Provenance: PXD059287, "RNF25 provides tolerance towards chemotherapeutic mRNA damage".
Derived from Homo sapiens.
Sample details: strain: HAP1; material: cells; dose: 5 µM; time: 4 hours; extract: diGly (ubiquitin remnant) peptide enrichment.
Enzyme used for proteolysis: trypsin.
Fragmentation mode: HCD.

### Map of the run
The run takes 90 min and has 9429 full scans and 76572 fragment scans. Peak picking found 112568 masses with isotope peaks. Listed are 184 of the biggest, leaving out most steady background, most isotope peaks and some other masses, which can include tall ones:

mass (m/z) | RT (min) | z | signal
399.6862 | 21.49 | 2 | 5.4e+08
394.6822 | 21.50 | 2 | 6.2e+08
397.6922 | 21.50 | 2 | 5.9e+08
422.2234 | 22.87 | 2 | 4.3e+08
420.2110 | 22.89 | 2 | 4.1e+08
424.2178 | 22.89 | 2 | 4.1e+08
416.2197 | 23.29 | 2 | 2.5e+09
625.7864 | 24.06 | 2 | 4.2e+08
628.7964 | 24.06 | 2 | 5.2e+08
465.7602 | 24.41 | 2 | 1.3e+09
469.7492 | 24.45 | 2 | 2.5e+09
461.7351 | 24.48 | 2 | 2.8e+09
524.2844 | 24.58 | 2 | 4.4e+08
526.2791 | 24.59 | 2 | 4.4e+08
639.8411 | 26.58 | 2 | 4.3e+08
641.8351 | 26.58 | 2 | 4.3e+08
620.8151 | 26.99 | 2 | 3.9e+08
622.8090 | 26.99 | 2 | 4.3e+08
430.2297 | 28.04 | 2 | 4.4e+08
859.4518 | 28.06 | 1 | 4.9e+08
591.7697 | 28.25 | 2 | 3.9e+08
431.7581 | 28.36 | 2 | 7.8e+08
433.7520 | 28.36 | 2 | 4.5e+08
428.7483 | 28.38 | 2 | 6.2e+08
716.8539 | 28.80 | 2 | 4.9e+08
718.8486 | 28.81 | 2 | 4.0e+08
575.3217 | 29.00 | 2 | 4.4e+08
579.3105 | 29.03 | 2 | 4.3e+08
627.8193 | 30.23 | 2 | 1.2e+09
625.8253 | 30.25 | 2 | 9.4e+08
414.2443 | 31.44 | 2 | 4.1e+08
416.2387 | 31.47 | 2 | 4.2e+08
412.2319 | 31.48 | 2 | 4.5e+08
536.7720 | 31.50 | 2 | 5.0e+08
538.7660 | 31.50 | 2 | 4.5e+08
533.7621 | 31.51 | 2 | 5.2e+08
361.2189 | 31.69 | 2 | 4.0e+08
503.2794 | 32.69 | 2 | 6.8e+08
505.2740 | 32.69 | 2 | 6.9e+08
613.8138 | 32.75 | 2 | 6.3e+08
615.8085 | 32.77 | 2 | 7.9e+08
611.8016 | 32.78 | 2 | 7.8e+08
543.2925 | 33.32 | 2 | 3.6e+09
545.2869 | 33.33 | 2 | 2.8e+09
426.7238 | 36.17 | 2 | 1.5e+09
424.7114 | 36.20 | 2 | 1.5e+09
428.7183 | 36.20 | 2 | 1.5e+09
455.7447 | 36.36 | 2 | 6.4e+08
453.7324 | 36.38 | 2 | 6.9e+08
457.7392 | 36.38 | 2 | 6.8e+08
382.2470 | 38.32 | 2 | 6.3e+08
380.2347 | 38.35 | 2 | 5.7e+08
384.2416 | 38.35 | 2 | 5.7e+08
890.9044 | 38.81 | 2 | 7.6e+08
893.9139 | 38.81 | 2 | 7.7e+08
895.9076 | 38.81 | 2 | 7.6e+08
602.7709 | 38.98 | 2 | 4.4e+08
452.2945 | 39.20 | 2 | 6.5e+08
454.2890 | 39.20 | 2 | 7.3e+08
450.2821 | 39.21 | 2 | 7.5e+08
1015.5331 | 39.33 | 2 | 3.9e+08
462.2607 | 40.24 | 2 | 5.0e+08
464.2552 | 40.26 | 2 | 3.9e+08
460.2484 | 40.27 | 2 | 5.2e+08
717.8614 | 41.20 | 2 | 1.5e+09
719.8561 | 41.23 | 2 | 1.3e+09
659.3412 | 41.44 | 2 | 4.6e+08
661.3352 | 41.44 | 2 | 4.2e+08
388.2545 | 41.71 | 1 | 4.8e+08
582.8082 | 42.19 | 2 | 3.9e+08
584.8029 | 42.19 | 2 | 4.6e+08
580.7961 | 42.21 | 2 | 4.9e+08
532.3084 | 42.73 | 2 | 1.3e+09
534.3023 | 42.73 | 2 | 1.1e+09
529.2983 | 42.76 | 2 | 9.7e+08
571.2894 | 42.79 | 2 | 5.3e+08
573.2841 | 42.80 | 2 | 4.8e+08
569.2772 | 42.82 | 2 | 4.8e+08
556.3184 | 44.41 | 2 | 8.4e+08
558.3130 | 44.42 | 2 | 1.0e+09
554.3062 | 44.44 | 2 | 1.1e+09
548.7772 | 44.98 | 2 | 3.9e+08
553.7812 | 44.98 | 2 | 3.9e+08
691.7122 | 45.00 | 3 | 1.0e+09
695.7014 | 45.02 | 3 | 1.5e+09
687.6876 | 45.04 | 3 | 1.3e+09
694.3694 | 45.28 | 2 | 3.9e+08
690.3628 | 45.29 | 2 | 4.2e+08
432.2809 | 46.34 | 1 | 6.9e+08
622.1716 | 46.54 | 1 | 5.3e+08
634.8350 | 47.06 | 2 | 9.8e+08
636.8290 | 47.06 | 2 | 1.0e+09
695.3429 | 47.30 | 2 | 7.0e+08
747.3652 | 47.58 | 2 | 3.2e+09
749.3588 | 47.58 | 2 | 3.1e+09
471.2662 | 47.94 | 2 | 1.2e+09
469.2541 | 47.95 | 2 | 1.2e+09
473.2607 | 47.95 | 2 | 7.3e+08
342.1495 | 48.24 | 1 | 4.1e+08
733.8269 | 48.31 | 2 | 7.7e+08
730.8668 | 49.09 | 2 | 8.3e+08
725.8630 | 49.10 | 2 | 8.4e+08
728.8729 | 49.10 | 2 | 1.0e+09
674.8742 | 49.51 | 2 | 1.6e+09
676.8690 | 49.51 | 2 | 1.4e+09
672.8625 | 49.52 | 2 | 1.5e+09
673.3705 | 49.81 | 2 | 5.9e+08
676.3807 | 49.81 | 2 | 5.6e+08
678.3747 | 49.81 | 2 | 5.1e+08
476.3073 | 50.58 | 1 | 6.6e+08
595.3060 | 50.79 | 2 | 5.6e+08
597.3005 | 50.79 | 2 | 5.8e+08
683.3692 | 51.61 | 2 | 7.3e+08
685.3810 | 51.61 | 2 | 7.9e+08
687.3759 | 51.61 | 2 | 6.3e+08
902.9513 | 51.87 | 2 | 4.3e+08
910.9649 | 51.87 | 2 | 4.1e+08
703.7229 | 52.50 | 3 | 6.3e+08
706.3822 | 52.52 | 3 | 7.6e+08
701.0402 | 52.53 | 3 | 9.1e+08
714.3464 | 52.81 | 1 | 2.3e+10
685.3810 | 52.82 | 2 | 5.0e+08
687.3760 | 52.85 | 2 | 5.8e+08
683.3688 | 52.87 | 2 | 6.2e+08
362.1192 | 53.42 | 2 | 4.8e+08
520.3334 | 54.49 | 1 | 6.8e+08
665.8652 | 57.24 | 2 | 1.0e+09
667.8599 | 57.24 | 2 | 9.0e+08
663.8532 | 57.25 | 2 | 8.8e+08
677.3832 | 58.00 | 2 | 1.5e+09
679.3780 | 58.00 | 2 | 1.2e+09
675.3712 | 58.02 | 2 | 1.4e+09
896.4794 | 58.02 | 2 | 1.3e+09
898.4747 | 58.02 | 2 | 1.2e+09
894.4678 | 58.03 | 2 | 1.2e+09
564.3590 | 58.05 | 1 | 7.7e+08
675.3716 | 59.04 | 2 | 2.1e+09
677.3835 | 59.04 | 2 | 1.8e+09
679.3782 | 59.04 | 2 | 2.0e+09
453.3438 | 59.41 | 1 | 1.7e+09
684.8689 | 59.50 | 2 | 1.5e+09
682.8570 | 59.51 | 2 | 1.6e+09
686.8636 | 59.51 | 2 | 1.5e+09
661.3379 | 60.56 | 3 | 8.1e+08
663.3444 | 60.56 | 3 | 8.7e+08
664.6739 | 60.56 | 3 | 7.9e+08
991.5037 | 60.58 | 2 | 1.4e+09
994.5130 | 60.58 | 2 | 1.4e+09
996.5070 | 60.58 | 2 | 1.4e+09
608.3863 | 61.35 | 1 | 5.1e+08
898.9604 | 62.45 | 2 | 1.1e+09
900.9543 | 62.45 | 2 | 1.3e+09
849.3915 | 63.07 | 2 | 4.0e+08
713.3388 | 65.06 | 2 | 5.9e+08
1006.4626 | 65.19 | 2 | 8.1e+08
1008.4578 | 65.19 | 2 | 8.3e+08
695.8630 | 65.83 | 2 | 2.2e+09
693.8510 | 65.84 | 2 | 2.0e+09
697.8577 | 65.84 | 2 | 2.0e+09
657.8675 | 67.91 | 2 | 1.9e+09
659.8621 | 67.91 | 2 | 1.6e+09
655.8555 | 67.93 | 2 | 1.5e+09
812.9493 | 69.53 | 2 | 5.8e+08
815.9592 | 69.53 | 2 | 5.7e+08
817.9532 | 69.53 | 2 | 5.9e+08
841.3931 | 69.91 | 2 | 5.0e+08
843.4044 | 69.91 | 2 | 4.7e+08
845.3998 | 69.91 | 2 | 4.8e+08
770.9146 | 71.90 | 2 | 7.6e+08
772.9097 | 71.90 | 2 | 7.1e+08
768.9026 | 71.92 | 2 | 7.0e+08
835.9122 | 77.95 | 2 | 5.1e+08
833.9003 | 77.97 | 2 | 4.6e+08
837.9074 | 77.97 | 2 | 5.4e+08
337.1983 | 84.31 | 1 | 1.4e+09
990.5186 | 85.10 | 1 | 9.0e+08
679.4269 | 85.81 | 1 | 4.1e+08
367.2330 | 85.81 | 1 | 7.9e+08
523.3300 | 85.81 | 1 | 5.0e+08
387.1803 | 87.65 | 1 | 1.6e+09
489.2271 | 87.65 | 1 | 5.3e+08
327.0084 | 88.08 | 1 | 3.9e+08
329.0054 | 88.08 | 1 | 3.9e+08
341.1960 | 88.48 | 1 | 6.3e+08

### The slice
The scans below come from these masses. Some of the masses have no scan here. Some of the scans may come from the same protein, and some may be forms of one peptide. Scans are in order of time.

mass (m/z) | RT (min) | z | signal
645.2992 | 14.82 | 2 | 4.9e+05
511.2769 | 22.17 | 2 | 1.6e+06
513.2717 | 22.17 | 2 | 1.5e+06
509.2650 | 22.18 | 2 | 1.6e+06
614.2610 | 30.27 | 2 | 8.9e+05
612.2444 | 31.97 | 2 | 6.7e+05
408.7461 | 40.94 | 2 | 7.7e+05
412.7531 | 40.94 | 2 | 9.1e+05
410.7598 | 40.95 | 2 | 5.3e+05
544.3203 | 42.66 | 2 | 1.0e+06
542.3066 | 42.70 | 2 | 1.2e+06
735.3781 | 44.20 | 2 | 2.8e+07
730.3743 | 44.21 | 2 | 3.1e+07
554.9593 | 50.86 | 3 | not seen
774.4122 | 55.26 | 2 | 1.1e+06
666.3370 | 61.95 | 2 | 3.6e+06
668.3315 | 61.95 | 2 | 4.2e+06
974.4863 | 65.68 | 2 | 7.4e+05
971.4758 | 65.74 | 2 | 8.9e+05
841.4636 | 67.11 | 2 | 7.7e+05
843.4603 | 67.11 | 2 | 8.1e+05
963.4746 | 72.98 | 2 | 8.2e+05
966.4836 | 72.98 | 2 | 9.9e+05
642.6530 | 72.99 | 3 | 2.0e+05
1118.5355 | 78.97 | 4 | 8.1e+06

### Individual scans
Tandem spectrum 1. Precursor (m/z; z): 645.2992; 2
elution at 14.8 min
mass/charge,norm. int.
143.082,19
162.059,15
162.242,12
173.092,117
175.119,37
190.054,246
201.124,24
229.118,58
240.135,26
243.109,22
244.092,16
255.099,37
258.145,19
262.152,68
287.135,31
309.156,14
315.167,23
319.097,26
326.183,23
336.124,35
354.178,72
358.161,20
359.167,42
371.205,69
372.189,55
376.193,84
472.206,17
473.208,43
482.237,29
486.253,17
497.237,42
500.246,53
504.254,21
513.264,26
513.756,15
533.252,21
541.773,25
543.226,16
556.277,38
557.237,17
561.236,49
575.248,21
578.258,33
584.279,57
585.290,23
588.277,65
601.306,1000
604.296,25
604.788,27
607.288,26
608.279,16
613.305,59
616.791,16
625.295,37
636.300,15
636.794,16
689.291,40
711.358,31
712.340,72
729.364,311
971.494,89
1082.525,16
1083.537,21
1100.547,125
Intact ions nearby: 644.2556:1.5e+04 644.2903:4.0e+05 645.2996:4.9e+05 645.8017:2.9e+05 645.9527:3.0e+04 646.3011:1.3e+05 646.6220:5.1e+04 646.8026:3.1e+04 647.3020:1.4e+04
Peak labels:
m/z 175.119: y1
m/z 262.152: y2
m/z 376.193: y3
m/z 504.254: y4
m/z 601.306: y5
m/z 729.364: y6
m/z 971.494: y7
m/z 486.253: y7(2+)
m/z 1100.547: y8
m/z 190.054: b1
m/z 319.097: b2
m/z 561.236: b3
m/z 689.291: b4
m/z 359.167: y3-NH3
m/z 584.279: y5-NH3
m/z 711.358: y6-H2O
m/z 712.340: y6-NH3
m/z 1082.525: y8-H2O
m/z 541.773: y8-H2O(2+)
m/z 255.099: b2-CH4SO
m/z 497.237: b3-CH4SO
m/z 543.226: b3-H2O
m/z 625.295: b4-CH4SO
m/z 162.059: a1
m/z 636.300: p-H2O(2+)
m/z 636.794: p-NH3(2+)
m/z 243.109: QN internal
m/z 354.178: QPQ internal
m/z 371.205: K(gg)Q internal
m/z 372.189: EK(gg) internal
m/z 482.237: EK(gg)Q-H2O internal
m/z 500.246: EK(gg)Q internal
m/z 1083.537: y8-H2O+i
Assignment: (ac)-M(ox)EK(gg)QPQNSR, probability 0.99
From: Protein O-mannose kinase (POMK, Q9H5K3)

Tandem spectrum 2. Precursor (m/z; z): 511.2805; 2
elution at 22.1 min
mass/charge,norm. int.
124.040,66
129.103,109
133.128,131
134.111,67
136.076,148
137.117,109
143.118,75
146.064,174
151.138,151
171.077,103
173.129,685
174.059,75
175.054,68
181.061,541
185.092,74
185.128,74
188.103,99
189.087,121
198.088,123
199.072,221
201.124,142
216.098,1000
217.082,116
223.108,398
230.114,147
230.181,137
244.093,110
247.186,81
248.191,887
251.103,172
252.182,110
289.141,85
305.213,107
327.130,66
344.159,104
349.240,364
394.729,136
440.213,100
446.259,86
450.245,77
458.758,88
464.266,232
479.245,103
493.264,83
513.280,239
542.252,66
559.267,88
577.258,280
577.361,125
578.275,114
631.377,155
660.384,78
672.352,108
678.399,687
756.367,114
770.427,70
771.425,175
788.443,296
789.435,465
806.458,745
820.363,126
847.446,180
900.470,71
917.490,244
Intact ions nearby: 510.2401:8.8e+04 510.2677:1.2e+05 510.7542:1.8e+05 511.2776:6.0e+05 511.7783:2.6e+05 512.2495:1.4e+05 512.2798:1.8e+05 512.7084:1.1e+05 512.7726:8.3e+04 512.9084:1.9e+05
Peak labels:
m/z 151.138: y1
m/z 248.191: y2
m/z 349.240: y3
m/z 464.266: y4
m/z 678.399: y6
m/z 806.458: y7
m/z 216.098: b2
m/z 344.159: b3
m/z 133.128: y1-H2O
m/z 134.111: y1-NH3
m/z 230.181: y2-H2O
m/z 446.259: y4-H2O
m/z 660.384: y6-H2O
m/z 788.443: y7-H2O
m/z 789.435: y7-NH3
m/z 394.729: y7-H2O(2+)
m/z 917.490: y8-NH3
m/z 458.758: y8-H2O(2+)
m/z 198.088: b2-H2O
m/z 199.072: b2-NH3
m/z 327.130: b3-NH3
m/z 188.103: a2
m/z 189.087: DT-CO internal
m/z 217.082: DT internal
m/z 230.114: QT internal
Assignment: SQQTLDTPK(+4), probability 0.99
From: Ubiquitin-associated protein 2 (UBAP2, Q5T6F2)

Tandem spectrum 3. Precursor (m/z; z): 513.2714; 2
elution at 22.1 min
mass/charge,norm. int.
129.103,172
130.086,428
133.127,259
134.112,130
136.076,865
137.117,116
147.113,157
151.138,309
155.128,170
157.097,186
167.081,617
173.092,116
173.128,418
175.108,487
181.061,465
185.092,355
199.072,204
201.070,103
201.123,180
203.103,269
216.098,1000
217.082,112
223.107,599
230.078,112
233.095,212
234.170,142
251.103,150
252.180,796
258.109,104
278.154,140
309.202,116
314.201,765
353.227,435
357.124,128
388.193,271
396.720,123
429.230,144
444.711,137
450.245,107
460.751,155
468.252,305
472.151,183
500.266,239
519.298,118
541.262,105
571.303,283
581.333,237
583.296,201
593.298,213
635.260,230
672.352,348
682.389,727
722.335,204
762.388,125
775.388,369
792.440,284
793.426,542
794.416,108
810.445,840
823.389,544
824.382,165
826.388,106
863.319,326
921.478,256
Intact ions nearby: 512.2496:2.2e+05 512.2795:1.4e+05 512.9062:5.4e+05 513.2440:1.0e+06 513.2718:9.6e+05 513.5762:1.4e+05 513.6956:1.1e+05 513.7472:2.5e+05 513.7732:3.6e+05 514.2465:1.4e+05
Against scan 2, this peptide measures about 3.98 Da heavier. The peaks in common include scan 2's b2. Moved by the same mass: scan 2's y2 to 252.180, y3 to 353.227, y4 to 468.252, y6 to 682.389, y7 to 810.445.
Peak labels:
m/z 155.128: y1
m/z 252.180: y2
m/z 353.227: y3
m/z 468.252: y4
m/z 581.333: y5
m/z 682.389: y6
m/z 810.445: y7
m/z 216.098: b2
m/z 137.117: y1-H2O
m/z 234.170: y2-H2O
m/z 450.245: y4-H2O
m/z 792.440: y7-H2O
m/z 793.426: y7-NH3
m/z 396.720: y7-H2O(2+)
m/z 921.478: y8-NH3
m/z 460.751: y8-H2O(2+)
m/z 199.072: b2-NH3
m/z 541.262: b5-NH3
Assignment: SQQTLDTPK(+8), probability 0.99
From: Ubiquitin-associated protein 2 (UBAP2, Q5T6F2)

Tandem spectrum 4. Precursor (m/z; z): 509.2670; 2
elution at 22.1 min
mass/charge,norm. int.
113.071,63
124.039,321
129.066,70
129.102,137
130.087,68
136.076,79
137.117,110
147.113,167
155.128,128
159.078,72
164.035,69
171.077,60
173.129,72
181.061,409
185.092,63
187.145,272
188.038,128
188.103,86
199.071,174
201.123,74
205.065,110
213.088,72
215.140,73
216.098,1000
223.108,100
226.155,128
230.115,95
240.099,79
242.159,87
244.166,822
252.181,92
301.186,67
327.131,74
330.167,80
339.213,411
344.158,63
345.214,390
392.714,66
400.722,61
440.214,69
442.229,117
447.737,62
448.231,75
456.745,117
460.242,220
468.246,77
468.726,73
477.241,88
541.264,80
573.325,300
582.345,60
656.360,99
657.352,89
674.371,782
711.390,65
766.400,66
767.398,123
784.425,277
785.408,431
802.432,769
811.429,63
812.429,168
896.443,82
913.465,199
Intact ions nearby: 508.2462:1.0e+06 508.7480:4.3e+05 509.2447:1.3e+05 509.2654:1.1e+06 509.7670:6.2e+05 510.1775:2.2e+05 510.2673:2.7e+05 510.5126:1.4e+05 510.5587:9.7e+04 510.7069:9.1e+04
Compared with scan 2, this peptide measures about 4.03 Da lighter. The peaks in common include that scan's b2 and b3. Shifted by that mass: scan 2's y1 to 147.113, y2 to 244.166, y3 to 345.214, y4 to 460.242, y6 to 674.371.
Peak labels:
m/z 147.113: y1
m/z 244.166: y2
m/z 345.214: y3
m/z 460.242: y4
m/z 573.325: y5
m/z 674.371: y6
m/z 802.432: y7
m/z 216.098: b2
m/z 344.158: b3
m/z 129.102: y1-H2O
m/z 130.087: y1-NH3
m/z 226.155: y2-H2O
m/z 442.229: y4-H2O
m/z 656.360: y6-H2O
m/z 657.352: y6-NH3
m/z 784.425: y7-H2O
m/z 785.408: y7-NH3
m/z 392.714: y7-H2O(2+)
m/z 913.465: y8-NH3
m/z 456.745: y8-H2O(2+)
m/z 199.071: b2-NH3
m/z 327.131: b3-NH3
m/z 541.264: b5-NH3
m/z 188.103: a2
m/z 187.145: TL-CO internal
m/z 215.140: TL internal
m/z 230.115: QT internal
m/z 330.167: TLD internal
Assignment: SQQTLDTPK, probability 0.99
From: Ubiquitin-associated protein 2 (UBAP2, Q5T6F2)

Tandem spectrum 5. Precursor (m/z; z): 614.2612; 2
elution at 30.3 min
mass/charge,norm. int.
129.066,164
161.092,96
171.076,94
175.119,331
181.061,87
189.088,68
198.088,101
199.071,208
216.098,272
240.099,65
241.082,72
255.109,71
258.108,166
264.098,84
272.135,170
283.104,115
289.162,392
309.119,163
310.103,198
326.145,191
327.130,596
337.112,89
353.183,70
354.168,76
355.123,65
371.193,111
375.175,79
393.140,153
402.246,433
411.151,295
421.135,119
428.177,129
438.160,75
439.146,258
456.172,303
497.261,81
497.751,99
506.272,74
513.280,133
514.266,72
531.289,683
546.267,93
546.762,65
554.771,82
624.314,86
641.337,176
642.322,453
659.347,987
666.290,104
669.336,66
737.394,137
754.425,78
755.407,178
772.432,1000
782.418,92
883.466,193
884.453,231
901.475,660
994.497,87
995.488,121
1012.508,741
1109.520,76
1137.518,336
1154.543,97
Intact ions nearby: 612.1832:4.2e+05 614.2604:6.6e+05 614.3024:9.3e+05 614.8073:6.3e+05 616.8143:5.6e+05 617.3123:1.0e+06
Peak labels:
m/z 375.175: y2
m/z 666.290: y4
m/z 189.088: b2
m/z 171.076: b2-H2O
m/z 161.092: a2
Assignment: TSNMQYQC[+125.0477]K, probability 0.90
From: Zinc finger homeobox protein 4 (ZFHX4, Q86UP3)

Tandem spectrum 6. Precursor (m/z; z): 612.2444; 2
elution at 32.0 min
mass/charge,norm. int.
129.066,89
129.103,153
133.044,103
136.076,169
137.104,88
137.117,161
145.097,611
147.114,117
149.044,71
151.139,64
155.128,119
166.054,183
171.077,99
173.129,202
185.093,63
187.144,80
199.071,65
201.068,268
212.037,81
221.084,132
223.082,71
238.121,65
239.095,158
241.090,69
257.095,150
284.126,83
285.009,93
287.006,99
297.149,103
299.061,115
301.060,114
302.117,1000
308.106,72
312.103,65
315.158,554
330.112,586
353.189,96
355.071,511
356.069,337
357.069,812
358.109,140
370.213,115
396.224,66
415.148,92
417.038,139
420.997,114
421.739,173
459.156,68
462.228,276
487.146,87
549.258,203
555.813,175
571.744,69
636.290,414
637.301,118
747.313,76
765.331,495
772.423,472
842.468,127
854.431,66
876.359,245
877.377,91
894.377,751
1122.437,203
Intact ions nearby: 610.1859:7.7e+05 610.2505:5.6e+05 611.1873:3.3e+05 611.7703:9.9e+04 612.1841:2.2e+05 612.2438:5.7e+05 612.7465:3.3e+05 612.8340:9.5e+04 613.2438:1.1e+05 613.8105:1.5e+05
Peak labels:
m/z 147.114: y1
m/z 636.290: y4
m/z 765.331: y5
m/z 894.377: y6
m/z 1122.437: y7
m/z 330.112: b2
m/z 459.156: b3
m/z 129.103: y1-H2O
m/z 747.313: y5-H2O
m/z 876.359: y6-H2O
m/z 312.103: b2-H2O
m/z 302.117: a2
Assignment: TC[+125.0477]EEC[+125.0477]NFK, probability 0.90
From: Integrin beta-4 (ITGB4, P16144)

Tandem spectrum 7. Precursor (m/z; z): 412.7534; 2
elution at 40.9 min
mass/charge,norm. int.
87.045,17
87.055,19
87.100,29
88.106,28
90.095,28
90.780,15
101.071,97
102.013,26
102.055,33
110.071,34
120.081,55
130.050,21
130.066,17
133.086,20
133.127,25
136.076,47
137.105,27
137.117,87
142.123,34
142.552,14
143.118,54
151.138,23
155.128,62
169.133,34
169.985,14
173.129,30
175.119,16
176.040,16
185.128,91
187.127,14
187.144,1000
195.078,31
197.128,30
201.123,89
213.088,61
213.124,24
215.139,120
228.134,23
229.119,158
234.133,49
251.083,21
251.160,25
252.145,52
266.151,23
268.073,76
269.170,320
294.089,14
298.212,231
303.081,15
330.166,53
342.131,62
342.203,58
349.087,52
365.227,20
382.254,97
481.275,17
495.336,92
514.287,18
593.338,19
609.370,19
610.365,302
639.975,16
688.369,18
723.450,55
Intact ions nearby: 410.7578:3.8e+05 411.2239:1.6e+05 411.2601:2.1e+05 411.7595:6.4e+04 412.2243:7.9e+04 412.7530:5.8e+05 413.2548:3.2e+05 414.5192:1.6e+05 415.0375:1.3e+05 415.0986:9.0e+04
Peak labels:
m/z 155.128: y1
m/z 269.170: y2
m/z 382.254: y3
m/z 495.336: y4
m/z 610.365: y5
m/z 723.450: y6
m/z 215.139: b2
m/z 330.166: b3
m/z 137.117: y1-H2O
m/z 251.160: y2-H2O
m/z 252.145: y2-NH3
m/z 365.227: y3-NH3
m/z 593.338: y5-NH3
m/z 197.128: b2-H2O
m/z 187.144: a2
m/z 201.123: LD-CO internal
m/z 228.134: IN internal
m/z 229.119: LD internal
m/z 342.203: LDL internal
m/z 87.055: immonium N
Assignment: TLDLINK(+8), probability 0.99
From: Protein CIP2A (CIP2A, Q8TCG1)

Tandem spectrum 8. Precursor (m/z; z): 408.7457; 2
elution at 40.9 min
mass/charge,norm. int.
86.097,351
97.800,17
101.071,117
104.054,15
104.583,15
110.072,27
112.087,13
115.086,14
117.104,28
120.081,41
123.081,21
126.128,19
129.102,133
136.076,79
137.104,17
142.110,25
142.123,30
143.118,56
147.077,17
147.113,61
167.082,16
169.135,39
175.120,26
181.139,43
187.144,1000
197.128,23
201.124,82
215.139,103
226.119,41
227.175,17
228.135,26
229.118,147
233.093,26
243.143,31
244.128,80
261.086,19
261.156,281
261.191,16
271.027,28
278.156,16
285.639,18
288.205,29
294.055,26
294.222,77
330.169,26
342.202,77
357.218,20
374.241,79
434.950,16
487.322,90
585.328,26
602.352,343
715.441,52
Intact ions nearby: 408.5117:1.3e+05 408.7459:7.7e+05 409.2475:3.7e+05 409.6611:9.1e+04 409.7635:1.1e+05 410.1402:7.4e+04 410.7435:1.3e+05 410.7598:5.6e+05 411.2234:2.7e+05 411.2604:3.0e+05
Against scan 7, this peptide measures about 8.02 Da lighter. Recurring here: that scan's b2 and b3. Moved by the same mass: scan 7's y1 to 147.113, y2 to 261.156, y3 to 374.241, y4 to 487.322, y5 to 602.352.
Peak labels:
m/z 147.113: y1
m/z 261.156: y2
m/z 374.241: y3
m/z 487.322: y4
m/z 602.352: y5
m/z 715.441: y6
m/z 215.139: b2
m/z 330.169: b3
m/z 129.102: y1-H2O
m/z 243.143: y2-H2O
m/z 244.128: y2-NH3
m/z 357.218: y3-NH3
m/z 585.328: y5-NH3
m/z 197.128: b2-H2O
m/z 187.144: a2
m/z 201.124: LD-CO internal
m/z 227.175: LI internal
m/z 228.135: IN internal
m/z 229.118: LD internal
m/z 342.202: LDL internal
m/z 86.097: immonium L/I
Assignment: TLDLINK, probability 0.99
From: Protein CIP2A (CIP2A, Q8TCG1)

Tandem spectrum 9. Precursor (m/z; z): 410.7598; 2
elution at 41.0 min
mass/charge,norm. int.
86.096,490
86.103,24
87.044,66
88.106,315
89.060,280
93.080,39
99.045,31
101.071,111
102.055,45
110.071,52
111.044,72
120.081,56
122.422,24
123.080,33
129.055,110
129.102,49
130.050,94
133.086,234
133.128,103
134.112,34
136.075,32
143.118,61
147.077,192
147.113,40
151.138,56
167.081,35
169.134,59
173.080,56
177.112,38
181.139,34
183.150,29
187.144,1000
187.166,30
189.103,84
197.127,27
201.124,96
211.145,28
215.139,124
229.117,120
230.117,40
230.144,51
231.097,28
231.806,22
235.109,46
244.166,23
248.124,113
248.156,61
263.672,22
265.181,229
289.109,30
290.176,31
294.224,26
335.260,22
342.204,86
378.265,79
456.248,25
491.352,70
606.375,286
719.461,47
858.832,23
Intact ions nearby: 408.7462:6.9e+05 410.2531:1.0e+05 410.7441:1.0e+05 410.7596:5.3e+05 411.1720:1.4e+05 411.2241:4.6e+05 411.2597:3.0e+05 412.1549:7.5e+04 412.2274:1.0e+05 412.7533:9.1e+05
Compared with scan 8, this peptide measures about 4.03 Da heavier. Shared peaks include that scan's b2. Moved by the same mass: scan 8's y1 to 151.138, y2 to 265.181, y3 to 378.265, y4 to 491.352, y5 to 606.375.
Peak labels:
m/z 151.138: y1
m/z 265.181: y2
m/z 378.265: y3
m/z 491.352: y4
m/z 606.375: y5
m/z 719.461: y6
m/z 215.139: b2
m/z 133.128: y1-H2O
m/z 134.112: y1-NH3
m/z 248.156: y2-NH3
m/z 197.127: b2-H2O
m/z 187.144: a2
m/z 201.124: LD-CO internal
m/z 229.117: LD internal
m/z 342.204: LDL internal
m/z 456.248: DLIN internal
m/z 86.096: immonium L/I
Assignment: TLDLINK(+4), probability 0.99
From: Protein CIP2A (CIP2A, Q8TCG1)

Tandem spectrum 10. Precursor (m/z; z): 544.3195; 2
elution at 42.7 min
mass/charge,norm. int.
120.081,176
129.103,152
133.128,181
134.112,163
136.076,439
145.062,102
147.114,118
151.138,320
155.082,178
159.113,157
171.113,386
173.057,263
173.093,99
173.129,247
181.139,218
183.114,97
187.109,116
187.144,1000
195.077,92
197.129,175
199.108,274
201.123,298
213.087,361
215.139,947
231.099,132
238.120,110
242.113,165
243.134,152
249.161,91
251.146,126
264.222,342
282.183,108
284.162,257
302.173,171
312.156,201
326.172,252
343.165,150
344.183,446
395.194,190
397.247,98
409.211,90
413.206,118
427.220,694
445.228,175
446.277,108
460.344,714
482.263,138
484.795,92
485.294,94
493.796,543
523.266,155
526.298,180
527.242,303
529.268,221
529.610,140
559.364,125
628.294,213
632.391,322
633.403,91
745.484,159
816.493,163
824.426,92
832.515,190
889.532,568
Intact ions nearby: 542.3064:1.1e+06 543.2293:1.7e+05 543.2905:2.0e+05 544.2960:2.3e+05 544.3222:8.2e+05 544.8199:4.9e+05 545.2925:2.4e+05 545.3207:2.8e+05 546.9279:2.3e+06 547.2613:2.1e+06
Peak labels:
m/z 151.138: y1
m/z 264.222: y2
m/z 460.344: y4
m/z 632.391: y6
m/z 745.484: y7
m/z 832.515: y8
m/z 889.532: y9
m/z 493.796: y10(2+)
m/z 199.108: b2
m/z 343.165: b4
m/z 628.294: b7
m/z 824.426: b9
m/z 133.128: y1-H2O
m/z 134.112: y1-NH3
m/z 484.795: y10-H2O(2+)
m/z 238.120: b3-H2O
m/z 171.113: a2
m/z 242.113: PGS internal
m/z 312.156: DPV internal
m/z 485.294: y10-H2O(2+)+i
Assignment: TPGSLGDPVLK(+4), probability 0.99
From: Transcription factor E2F7 (E2F7, Q96AV8)

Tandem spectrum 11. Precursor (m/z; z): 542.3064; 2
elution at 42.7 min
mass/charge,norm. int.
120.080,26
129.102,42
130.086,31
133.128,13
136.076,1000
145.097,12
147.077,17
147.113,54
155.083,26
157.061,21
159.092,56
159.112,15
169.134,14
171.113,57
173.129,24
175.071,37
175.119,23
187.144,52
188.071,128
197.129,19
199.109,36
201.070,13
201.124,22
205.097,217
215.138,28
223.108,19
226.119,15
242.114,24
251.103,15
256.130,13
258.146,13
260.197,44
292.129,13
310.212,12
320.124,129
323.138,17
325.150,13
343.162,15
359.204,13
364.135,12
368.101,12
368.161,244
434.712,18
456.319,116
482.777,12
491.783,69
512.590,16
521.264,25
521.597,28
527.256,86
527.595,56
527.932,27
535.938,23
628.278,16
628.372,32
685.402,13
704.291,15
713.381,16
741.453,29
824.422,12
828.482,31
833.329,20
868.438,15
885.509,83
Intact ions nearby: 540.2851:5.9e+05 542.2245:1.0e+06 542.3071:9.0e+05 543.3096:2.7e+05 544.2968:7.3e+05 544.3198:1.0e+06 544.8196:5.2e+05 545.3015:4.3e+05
Relative to scan 10, this peptide measures about 4.03 Da lighter. Recurring here: that scan's b2, b4 and b9. Moved by the same mass: scan 10's y1 to 147.113, y2 to 260.197, y4 to 456.319, y6 to 628.372, y7 to 741.453.
Peak labels:
m/z 147.113: y1
m/z 260.197: y2
m/z 456.319: y4
m/z 628.372: y6
m/z 741.453: y7
m/z 828.482: y8
m/z 885.509: y9
m/z 491.783: y10(2+)
m/z 199.109: b2
m/z 256.130: b3
m/z 343.162: b4
m/z 824.422: b9
m/z 129.102: y1-H2O
m/z 130.086: y1-NH3
m/z 482.777: y10-H2O(2+)
m/z 325.150: b4-H2O
m/z 171.113: a2
Assignment: TPGSLGDPVLK, probability 0.99
From: Transcription factor E2F7 (E2F7, Q96AV8)

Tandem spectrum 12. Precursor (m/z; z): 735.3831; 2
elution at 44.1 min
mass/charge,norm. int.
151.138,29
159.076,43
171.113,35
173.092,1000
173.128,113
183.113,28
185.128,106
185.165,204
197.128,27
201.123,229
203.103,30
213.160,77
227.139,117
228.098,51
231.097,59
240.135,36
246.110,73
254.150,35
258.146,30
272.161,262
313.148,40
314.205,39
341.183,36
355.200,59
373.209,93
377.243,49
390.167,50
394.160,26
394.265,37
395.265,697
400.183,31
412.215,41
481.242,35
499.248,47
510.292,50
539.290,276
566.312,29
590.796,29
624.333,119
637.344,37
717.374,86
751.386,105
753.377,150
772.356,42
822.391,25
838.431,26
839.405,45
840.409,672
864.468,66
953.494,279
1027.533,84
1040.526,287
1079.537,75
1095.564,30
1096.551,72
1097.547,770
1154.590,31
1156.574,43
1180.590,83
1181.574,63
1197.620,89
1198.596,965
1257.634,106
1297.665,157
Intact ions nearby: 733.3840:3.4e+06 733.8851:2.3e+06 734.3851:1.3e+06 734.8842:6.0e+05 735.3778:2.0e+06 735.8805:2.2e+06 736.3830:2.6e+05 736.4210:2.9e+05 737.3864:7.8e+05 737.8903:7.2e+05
Peak labels:
m/z 185.128: y1
m/z 395.265: y3
m/z 510.292: y4
m/z 624.333: y5
m/z 753.377: y6
m/z 840.409: y7
m/z 953.494: y8
m/z 1040.526: y9
m/z 1097.547: y10
m/z 1198.596: y11
m/z 1297.665: y12
m/z 173.092: b2
m/z 272.161: b3
m/z 373.209: b4
m/z 717.374: b8
m/z 822.391: y7-H2O
m/z 1079.537: y10-H2O
m/z 1180.590: y11-H2O
m/z 1181.574: y11-NH3
m/z 590.796: y11-H2O(2+)
m/z 254.150: b3-H2O
m/z 355.200: b4-H2O
m/z 412.215: b5-H2O
m/z 499.248: b6-H2O
m/z 159.076: TG internal
m/z 171.113: AV internal
m/z 173.128: VT-CO internal
m/z 183.113: VT-H2O internal
m/z 201.123: VT internal
m/z 228.098: TGS-H2O internal
m/z 240.135: VTG-H2O internal
m/z 246.110: TGS internal
m/z 258.146: VTG internal
Assignment: TAVTGSLSENDPLR(+10), probability 0.99
From: Neuroguidin (NGDN, Q8NEJ9)

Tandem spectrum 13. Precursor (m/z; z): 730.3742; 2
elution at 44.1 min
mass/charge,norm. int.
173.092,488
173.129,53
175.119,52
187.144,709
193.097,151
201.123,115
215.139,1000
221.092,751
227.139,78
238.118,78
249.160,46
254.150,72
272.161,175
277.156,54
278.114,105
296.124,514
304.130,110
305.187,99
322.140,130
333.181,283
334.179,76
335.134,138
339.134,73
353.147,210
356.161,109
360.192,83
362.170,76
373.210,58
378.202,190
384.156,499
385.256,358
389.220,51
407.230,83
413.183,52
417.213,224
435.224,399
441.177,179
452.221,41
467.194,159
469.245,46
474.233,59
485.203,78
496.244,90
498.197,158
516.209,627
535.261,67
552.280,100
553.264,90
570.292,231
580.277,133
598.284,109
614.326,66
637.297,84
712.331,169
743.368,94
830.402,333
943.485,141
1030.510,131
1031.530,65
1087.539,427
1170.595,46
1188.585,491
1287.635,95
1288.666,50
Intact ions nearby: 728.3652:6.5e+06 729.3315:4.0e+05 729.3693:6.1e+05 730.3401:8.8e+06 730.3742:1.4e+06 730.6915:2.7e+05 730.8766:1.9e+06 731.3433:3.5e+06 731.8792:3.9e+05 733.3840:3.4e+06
Compared with scan 12, this peptide measures about 10.02 Da lighter. The peaks in common include scan 12's b2, b3 and b4. Moved by the same mass: scan 12's y3 to 385.256, y5 to 614.326, y6 to 743.368, y7 to 830.402, y8 to 943.485.
Peak labels:
m/z 175.119: y1
m/z 385.256: y3
m/z 614.326: y5
m/z 743.368: y6
m/z 830.402: y7
m/z 943.485: y8
m/z 1030.510: y9
m/z 1087.539: y10
m/z 1188.585: y11
m/z 173.092: b2
m/z 272.161: b3
m/z 373.210: b4
m/z 254.150: b3-H2O
Assignment: TAVTGSLSENDPLR, probability 0.99
From: Neuroguidin (NGDN, Q8NEJ9)

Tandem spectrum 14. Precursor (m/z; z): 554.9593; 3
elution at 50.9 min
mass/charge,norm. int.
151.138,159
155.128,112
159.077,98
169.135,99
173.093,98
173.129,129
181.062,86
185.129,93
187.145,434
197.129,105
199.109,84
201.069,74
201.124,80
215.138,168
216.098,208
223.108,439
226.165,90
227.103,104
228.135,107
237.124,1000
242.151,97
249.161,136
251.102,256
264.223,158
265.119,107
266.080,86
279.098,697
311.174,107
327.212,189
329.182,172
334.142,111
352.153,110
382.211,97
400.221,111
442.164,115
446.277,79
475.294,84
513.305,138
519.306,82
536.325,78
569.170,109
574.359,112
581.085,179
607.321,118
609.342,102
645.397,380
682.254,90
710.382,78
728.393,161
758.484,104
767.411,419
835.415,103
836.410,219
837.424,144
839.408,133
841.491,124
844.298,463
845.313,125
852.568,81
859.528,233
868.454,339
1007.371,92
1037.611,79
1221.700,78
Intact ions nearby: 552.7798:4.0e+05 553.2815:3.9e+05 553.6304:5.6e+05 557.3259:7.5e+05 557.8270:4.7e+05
Peak labels:
m/z 185.129: y1
m/z 400.221: y3
m/z 513.305: y4
m/z 728.393: y6
m/z 841.491: y7
m/z 1037.611: y9
m/z 519.306: y9(2+)
m/z 1221.700: y11
m/z 216.098: b2
m/z 382.211: y3-H2O
m/z 710.382: y6-H2O
Assignment: SQPEPSPVLSQLSQR(+10), probability 0.85
From: Ubiquitin-associated protein 2 (UBAP2, Q5T6F2)

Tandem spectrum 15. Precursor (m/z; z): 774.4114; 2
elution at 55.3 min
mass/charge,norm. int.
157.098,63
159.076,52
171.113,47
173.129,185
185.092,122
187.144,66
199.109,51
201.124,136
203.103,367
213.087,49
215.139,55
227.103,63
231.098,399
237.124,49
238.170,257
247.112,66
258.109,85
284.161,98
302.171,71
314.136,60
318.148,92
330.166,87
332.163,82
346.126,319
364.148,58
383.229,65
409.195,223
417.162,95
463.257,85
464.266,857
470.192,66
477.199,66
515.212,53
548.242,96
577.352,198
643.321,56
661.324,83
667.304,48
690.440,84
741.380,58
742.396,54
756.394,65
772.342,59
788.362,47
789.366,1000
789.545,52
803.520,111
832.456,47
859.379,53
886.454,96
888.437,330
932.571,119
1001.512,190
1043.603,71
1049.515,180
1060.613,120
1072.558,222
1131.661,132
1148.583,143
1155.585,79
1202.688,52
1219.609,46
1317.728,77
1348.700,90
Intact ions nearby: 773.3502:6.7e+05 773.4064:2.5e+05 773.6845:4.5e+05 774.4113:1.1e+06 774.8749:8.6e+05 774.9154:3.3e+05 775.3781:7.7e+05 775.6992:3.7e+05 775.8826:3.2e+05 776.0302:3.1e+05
Peak labels:
m/z 238.170: y2
m/z 464.266: y4
m/z 577.352: y5
m/z 690.440: y6
m/z 803.520: y7
m/z 932.571: y8
m/z 1060.613: y9
m/z 1131.661: y10
m/z 1202.688: y11
m/z 1317.728: y12
m/z 231.098: b2
m/z 346.126: b3
m/z 417.162: b4
m/z 1043.603: y9-NH3
m/z 213.087: b2-H2O
m/z 470.192: b5-H2O
m/z 203.103: a2
m/z 258.109: DAA internal
m/z 314.136: PES internal
Assignment: TEDAAQELLLPESK(+4), probability 0.99
From: E3 ubiquitin-protein ligase RNF213 (RNF213, Q63HN8)

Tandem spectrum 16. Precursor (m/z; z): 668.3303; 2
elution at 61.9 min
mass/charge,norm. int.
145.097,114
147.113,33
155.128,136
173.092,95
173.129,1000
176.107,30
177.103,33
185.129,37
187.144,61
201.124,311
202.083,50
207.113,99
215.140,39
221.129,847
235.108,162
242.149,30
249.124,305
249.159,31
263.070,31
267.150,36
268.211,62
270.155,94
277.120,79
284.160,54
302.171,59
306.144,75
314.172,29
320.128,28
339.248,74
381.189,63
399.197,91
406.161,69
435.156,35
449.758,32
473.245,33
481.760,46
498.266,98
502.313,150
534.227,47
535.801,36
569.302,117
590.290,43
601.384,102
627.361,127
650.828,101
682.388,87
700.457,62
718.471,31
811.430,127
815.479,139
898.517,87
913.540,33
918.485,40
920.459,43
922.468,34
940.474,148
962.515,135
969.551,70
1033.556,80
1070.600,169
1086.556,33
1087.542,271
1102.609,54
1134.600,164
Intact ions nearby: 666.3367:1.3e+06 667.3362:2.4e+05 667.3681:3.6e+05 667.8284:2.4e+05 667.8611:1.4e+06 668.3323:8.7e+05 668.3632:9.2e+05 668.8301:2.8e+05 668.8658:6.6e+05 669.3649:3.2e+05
Peak labels:
m/z 155.128: y1
m/z 270.155: y2
m/z 399.197: y3
m/z 498.266: y4
m/z 569.302: y5
m/z 682.388: y6
m/z 811.430: y7
m/z 940.474: y8
m/z 1087.542: y9
m/z 249.124: b2
m/z 381.189: y3-H2O
m/z 922.468: y8-H2O
m/z 221.129: a2
m/z 314.172: ELA internal
m/z 406.161: FEE internal
Assignment: TFFEELAVEDK(+8), probability 0.99
From: ATP-binding cassette sub-family F member 1 (ABCF1, Q8NE71)

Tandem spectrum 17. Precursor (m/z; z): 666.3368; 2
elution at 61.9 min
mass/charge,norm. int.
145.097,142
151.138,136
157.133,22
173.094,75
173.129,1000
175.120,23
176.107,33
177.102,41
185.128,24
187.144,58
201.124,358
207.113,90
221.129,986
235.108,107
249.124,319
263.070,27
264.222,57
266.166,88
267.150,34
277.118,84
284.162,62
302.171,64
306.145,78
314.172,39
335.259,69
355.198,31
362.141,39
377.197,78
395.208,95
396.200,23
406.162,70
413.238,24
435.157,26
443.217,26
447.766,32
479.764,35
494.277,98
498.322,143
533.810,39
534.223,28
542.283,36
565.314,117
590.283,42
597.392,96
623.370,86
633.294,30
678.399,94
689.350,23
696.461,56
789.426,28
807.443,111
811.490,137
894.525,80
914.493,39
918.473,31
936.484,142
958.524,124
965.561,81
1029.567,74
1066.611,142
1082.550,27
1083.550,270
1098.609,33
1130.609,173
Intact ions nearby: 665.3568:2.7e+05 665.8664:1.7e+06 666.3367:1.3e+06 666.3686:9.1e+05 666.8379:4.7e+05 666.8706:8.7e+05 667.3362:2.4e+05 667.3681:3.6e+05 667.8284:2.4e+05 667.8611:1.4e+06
Relative to scan 16, the neutral mass is about 3.99 Da lighter. The peaks in common include scan 16's b2. Shifted by that mass: that scan's y1 to 151.138, y2 to 266.166, y3 to 395.208, y4 to 494.277, y5 to 565.314.
Peak labels:
m/z 151.138: y1
m/z 266.166: y2
m/z 395.208: y3
m/z 494.277: y4
m/z 565.314: y5
m/z 678.399: y6
m/z 807.443: y7
m/z 936.484: y8
m/z 1083.550: y9
m/z 542.283: y9(2+)
m/z 249.124: b2
m/z 377.197: y3-H2O
m/z 789.426: y7-H2O
m/z 918.473: y8-H2O
m/z 221.129: a2
m/z 314.172: ELA internal
m/z 406.162: FEE internal
m/z 413.238: ELAV internal
m/z 443.217: EELA internal
Assignment: TFFEELAVEDK(+4), probability 0.99
From: ATP-binding cassette sub-family F member 1 (ABCF1, Q8NE71)

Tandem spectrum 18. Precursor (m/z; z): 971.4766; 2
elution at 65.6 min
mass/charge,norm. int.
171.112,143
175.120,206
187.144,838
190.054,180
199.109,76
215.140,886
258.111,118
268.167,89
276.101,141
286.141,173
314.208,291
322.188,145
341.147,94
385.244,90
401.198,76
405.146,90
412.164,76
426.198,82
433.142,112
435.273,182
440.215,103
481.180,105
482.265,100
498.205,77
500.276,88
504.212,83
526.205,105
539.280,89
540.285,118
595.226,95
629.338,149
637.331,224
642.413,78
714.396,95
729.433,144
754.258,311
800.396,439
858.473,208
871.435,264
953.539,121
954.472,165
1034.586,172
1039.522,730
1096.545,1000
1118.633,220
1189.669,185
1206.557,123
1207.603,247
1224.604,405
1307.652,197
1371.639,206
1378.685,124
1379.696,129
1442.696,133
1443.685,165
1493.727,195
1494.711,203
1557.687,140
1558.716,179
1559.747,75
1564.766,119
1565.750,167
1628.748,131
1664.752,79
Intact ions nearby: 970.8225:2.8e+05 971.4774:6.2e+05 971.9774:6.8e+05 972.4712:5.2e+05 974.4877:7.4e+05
Peak labels:
m/z 175.120: y1
m/z 322.188: y2
m/z 435.273: y3
m/z 637.331: y5
m/z 800.396: y6
m/z 871.435: y7
m/z 1039.522: y9
m/z 1096.545: y10
m/z 1224.604: y11
m/z 1371.639: y12
m/z 1628.748: y15
m/z 215.140: b2
m/z 314.208: b3
m/z 385.244: b4
m/z 500.276: b5
m/z 1378.685: y13-CH4SO
m/z 482.265: b5-H2O
m/z 1443.685: b15-CH4SO
m/z 187.144: a2
m/z 171.112: VA internal
m/z 258.111: ADA internal
m/z 276.101: M(ox)Q internal
m/z 286.141: VAD internal
m/z 405.146: ADAM(ox) internal
m/z 1379.696: y13-CH4SO+i
Assignment: TIVADAM(ox)QGPAAYSDLFR, probability 0.99
From: E3 ubiquitin-protein ligase RNF213 (RNF213, Q63HN8)

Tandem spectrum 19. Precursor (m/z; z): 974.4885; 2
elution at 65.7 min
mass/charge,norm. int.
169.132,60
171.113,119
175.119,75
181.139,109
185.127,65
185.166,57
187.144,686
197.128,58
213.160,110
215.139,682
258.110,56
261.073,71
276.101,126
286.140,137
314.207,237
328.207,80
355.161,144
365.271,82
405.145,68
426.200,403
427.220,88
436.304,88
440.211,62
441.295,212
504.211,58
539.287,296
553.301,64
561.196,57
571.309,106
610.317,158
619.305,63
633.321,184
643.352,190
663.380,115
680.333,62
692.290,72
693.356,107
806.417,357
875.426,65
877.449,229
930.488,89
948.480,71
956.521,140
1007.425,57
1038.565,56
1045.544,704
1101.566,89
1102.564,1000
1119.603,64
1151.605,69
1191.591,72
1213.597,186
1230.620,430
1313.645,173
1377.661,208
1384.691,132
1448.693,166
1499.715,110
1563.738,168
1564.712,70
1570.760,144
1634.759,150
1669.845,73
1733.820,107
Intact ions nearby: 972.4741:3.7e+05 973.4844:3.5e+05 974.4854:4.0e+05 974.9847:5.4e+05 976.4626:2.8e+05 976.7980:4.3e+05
Against scan 18, the neutral mass is about 6.02 Da heavier. Recurring here: that scan's b2 and b3. Moved by the same mass: that scan's y1 to 181.139, y2 to 328.207, y3 to 441.295, y5 to 643.352, y6 to 806.417.
Peak labels:
m/z 181.139: y1
m/z 328.207: y2
m/z 441.295: y3
m/z 643.352: y5
m/z 806.417: y6
m/z 877.449: y7
m/z 948.480: y8
m/z 1045.544: y9
m/z 1102.564: y10
m/z 1230.620: y11
m/z 1377.661: y12
m/z 1448.693: y13
m/z 1563.738: y14
m/z 1634.759: y15
m/z 1733.820: y16
m/z 215.139: b2
m/z 314.207: b3
m/z 571.309: b6
m/z 539.287: y4-NH3
m/z 930.488: y8-H2O
m/z 1213.597: y11-NH3
m/z 680.333: y12-H2O(2+)
m/z 1384.691: y13-CH4SO
m/z 1499.715: y14-CH4SO
m/z 1570.760: y15-CH4SO
m/z 197.128: b2-H2O
m/z 553.301: b6-H2O
m/z 187.144: a2
m/z 171.113: VA internal
m/z 185.166: IV-CO internal
m/z 213.160: IV internal
m/z 258.110: ADA internal
m/z 276.101: M(ox)Q internal
m/z 286.140: VAD internal
m/z 405.145: ADAM(ox) internal
Assignment: TIVADAM(ox)QGPAAYSDLFR(+6), probability 0.99
From: E3 ubiquitin-protein ligase RNF213 (RNF213, Q63HN8)

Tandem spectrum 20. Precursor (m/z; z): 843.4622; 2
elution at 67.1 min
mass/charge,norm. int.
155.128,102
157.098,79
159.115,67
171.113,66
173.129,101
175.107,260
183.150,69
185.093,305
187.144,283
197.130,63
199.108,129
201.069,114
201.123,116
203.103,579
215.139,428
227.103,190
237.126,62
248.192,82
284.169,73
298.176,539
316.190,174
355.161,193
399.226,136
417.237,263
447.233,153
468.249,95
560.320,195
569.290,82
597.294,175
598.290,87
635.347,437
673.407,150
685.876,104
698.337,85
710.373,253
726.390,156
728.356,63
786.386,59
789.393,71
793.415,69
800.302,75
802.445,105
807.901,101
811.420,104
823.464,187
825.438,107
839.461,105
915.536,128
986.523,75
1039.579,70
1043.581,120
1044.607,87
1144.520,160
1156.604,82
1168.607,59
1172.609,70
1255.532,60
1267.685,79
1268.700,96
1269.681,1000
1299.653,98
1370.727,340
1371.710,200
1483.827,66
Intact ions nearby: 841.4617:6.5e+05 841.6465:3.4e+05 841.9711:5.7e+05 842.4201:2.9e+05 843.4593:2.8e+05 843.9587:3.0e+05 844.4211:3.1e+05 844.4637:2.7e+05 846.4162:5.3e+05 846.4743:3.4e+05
Peak labels:
m/z 155.128: y1
m/z 284.169: y2
m/z 447.233: y3
m/z 560.320: y4
m/z 673.407: y5
m/z 802.445: y6
m/z 915.536: y7
m/z 1043.581: y8
m/z 1172.609: y9
m/z 1269.681: y10
m/z 635.347: y10(2+)
m/z 1370.727: y11
m/z 685.876: y11(2+)
m/z 1483.827: y12
m/z 203.103: b2
m/z 316.190: b3
m/z 417.237: b4
m/z 185.093: b2-H2O
m/z 298.176: b3-H2O
m/z 399.226: b4-H2O
m/z 175.107: a2
m/z 171.113: TP-CO internal
m/z 187.144: TI-CO internal
m/z 197.130: TI-H2O internal
m/z 199.108: TP internal
m/z 215.139: TI internal
m/z 227.103: PE internal
m/z 355.161: PEQ internal
m/z 468.249: PEQL internal
m/z 597.294: PEQLE internal
m/z 710.373: PEQLEI internal
Assignment: TTITPEQLEILYEK(+8), probability 0.99
From: Zinc finger homeobox protein 4 (ZFHX4, Q86UP3)

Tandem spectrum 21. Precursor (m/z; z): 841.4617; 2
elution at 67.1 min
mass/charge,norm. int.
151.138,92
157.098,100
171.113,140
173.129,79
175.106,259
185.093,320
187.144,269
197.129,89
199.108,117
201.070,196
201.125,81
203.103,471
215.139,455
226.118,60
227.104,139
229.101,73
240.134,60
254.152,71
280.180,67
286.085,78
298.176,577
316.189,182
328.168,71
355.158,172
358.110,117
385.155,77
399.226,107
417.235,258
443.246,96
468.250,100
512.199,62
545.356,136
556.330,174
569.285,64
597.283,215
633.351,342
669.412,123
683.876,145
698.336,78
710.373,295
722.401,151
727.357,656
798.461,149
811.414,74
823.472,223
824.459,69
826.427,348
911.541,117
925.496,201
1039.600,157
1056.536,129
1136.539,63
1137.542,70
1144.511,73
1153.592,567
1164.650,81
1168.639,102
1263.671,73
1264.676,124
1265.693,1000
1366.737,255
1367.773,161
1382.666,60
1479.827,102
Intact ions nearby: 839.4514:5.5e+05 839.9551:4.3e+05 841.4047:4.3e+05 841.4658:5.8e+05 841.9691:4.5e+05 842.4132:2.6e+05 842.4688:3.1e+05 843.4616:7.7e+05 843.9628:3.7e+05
Relative to scan 20, this peptide measures about 4.00 Da lighter. The peaks in common include that scan's b2, b3 and b4. Shifted by that mass: scan 20's y4 to 556.330, y5 to 669.412, y6 to 798.461, y7 to 911.541, y8 to 1039.600.
Peak labels:
m/z 151.138: y1
m/z 280.180: y2
m/z 443.246: y3
m/z 556.330: y4
m/z 669.412: y5
m/z 798.461: y6
m/z 911.541: y7
m/z 1039.600: y8
m/z 1168.639: y9
m/z 1265.693: y10
m/z 633.351: y10(2+)
m/z 1366.737: y11
m/z 683.876: y11(2+)
m/z 1479.827: y12
m/z 203.103: b2
m/z 316.189: b3
m/z 417.235: b4
m/z 185.093: b2-H2O
m/z 298.176: b3-H2O
m/z 399.226: b4-H2O
m/z 175.106: a2
m/z 171.113: TP-CO internal
m/z 187.144: TI-CO internal
m/z 197.129: TI-H2O internal
m/z 199.108: TP internal
m/z 215.139: TI internal
m/z 227.104: PE internal
m/z 468.250: PEQL internal
m/z 710.373: PEQLEI internal
Assignment: TTITPEQLEILYEK(+4), probability 0.99
From: Zinc finger homeobox protein 4 (ZFHX4, Q86UP3)

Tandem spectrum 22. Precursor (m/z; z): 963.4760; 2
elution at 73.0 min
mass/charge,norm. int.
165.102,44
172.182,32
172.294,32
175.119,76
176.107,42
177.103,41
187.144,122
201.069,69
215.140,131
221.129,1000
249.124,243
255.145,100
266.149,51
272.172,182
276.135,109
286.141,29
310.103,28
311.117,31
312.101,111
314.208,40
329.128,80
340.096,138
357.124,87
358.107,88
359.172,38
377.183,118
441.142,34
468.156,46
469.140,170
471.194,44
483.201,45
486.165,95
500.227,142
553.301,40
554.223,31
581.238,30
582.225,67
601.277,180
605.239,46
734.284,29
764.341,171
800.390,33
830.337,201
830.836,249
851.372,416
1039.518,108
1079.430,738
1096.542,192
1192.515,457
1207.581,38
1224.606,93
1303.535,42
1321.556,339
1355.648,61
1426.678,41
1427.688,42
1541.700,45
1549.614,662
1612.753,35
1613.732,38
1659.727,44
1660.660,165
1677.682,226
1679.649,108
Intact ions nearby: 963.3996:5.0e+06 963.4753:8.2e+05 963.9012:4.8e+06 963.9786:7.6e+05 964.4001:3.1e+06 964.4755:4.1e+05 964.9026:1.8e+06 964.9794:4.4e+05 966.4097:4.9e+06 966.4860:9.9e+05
Compared with scan 18, the neutral mass is about 16.00 Da lighter. Shared peaks include that scan's b2, b3, y1, y6, y9, y10 and y11. Shifted by that mass: scan 18's y12 to 1355.648, y15 to 1612.753.
Peak labels:
m/z 175.119: y1
m/z 800.390: y6
m/z 1039.518: y9
m/z 1096.542: y10
m/z 1224.606: y11
m/z 1355.648: y12
m/z 1426.678: y13
m/z 1541.700: y14
m/z 1612.753: y15
m/z 215.140: b2
m/z 314.208: b3
m/z 1207.581: y11-NH3
m/z 553.301: b6-H2O
m/z 187.144: a2
m/z 1427.688: y13+i
Assignment: TIVADAMQGPAAYSDLFR, probability 0.90
From: E3 ubiquitin-protein ligase RNF213 (RNF213, Q63HN8)

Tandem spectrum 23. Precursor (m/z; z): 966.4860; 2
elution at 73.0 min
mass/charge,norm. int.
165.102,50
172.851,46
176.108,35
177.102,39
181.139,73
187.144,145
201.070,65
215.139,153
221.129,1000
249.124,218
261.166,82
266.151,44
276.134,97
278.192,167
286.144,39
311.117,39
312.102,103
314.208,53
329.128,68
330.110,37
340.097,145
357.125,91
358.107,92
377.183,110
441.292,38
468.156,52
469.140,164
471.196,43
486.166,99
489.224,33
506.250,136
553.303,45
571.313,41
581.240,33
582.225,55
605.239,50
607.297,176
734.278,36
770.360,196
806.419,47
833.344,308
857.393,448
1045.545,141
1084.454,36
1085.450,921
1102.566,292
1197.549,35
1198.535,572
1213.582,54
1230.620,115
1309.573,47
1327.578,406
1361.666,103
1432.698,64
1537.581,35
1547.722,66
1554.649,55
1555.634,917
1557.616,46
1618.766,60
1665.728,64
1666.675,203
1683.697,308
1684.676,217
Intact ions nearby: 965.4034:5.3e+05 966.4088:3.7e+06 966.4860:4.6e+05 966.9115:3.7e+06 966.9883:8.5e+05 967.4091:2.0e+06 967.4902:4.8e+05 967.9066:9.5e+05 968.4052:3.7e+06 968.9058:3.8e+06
Against scan 22, the neutral mass is about 6.02 Da heavier. The peaks in common include scan 22's b2 and b3. Shifted by that mass: scan 22's y1 to 181.139, y6 to 806.419, y9 to 1045.545, y10 to 1102.566, y11 to 1230.620.
Peak labels:
m/z 181.139: y1
m/z 441.292: y3
m/z 806.419: y6
m/z 1045.545: y9
m/z 1102.566: y10
m/z 1230.620: y11
m/z 1361.666: y12
m/z 1432.698: y13
m/z 1547.722: y14
m/z 1618.766: y15
m/z 215.139: b2
m/z 314.208: b3
m/z 571.313: b6
m/z 607.297: y11-NH3(2+)
m/z 553.303: b6-H2O
m/z 187.144: a2
Assignment: TIVADAMQGPAAYSDLFR(+6), probability 0.99
From: E3 ubiquitin-protein ligase RNF213 (RNF213, Q63HN8)

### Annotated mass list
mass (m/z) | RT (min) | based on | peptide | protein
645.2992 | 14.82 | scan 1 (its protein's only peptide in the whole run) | (ac)-M(ox)EK(gg)QPQNSR | POMK (rests on one peptide)
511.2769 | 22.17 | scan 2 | SQQTLDTPK(+4) | UBAP2
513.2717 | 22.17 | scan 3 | SQQTLDTPK(+8) | UBAP2
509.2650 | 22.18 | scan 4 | SQQTLDTPK | UBAP2
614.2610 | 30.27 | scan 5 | TSNMQYQC[+125.0477]K | ZFHX4
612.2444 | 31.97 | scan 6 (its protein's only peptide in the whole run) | TC[+125.0477]EEC[+125.0477]NFK | ITGB4 (rests on one peptide)
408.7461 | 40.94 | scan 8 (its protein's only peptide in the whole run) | TLDLINK | CIP2A (rests on one peptide)
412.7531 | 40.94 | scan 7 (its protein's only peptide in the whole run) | TLDLINK(+8) | CIP2A (rests on one peptide)
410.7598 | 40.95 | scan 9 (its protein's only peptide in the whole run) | TLDLINK(+4) | CIP2A (rests on one peptide)
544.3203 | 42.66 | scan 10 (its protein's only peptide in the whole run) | TPGSLGDPVLK(+4) | E2F7 (rests on one peptide)
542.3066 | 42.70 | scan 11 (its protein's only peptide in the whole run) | TPGSLGDPVLK | E2F7 (rests on one peptide)
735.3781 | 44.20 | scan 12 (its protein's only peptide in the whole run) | TAVTGSLSENDPLR(+10) | NGDN (rests on one peptide)
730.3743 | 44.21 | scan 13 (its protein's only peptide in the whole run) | TAVTGSLSENDPLR | NGDN (rests on one peptide)
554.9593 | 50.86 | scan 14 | SQPEPSPVLSQLSQR(+10) | UBAP2
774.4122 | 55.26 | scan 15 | TEDAAQELLLPESK(+4) | RNF213
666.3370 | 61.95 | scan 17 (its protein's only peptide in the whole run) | TFFEELAVEDK(+4) | ABCF1 (rests on one peptide)
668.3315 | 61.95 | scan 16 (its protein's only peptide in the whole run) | TFFEELAVEDK(+8) | ABCF1 (rests on one peptide)
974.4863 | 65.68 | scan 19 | TIVADAM(ox)QGPAAYSDLFR(+6) | RNF213
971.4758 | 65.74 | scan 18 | TIVADAM(ox)QGPAAYSDLFR | RNF213
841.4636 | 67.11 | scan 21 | TTITPEQLEILYEK(+4) | ZFHX4
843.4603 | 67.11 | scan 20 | TTITPEQLEILYEK(+8) | ZFHX4
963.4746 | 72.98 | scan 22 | TIVADAMQGPAAYSDLFR | RNF213
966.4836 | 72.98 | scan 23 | TIVADAMQGPAAYSDLFR(+6) | RNF213
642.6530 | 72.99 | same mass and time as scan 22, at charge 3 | TIVADAMQGPAAYSDLFR | RNF213
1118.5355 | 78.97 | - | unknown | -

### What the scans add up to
- Scans 2, 3, 4 and 14: 2 peptides of Ubiquitin-associated protein 2 (UBAP2, Q5T6F2). These scans cover residues 427-441 and 651-659 of its 1119 residues.
- Scans 5, 20 and 21: 2 peptides of Zinc finger homeobox protein 4 (ZFHX4, Q86UP3). These scans cover residues 2262-2270 and 2565-2578 of its 3567 residues.
- Scans 15, 18, 19, 22 and 23: 2 peptides of E3 ubiquitin-protein ligase RNF213 (RNF213, Q63HN8). These scans cover residues 234-247 and 2780-2797 of its 5207 residues.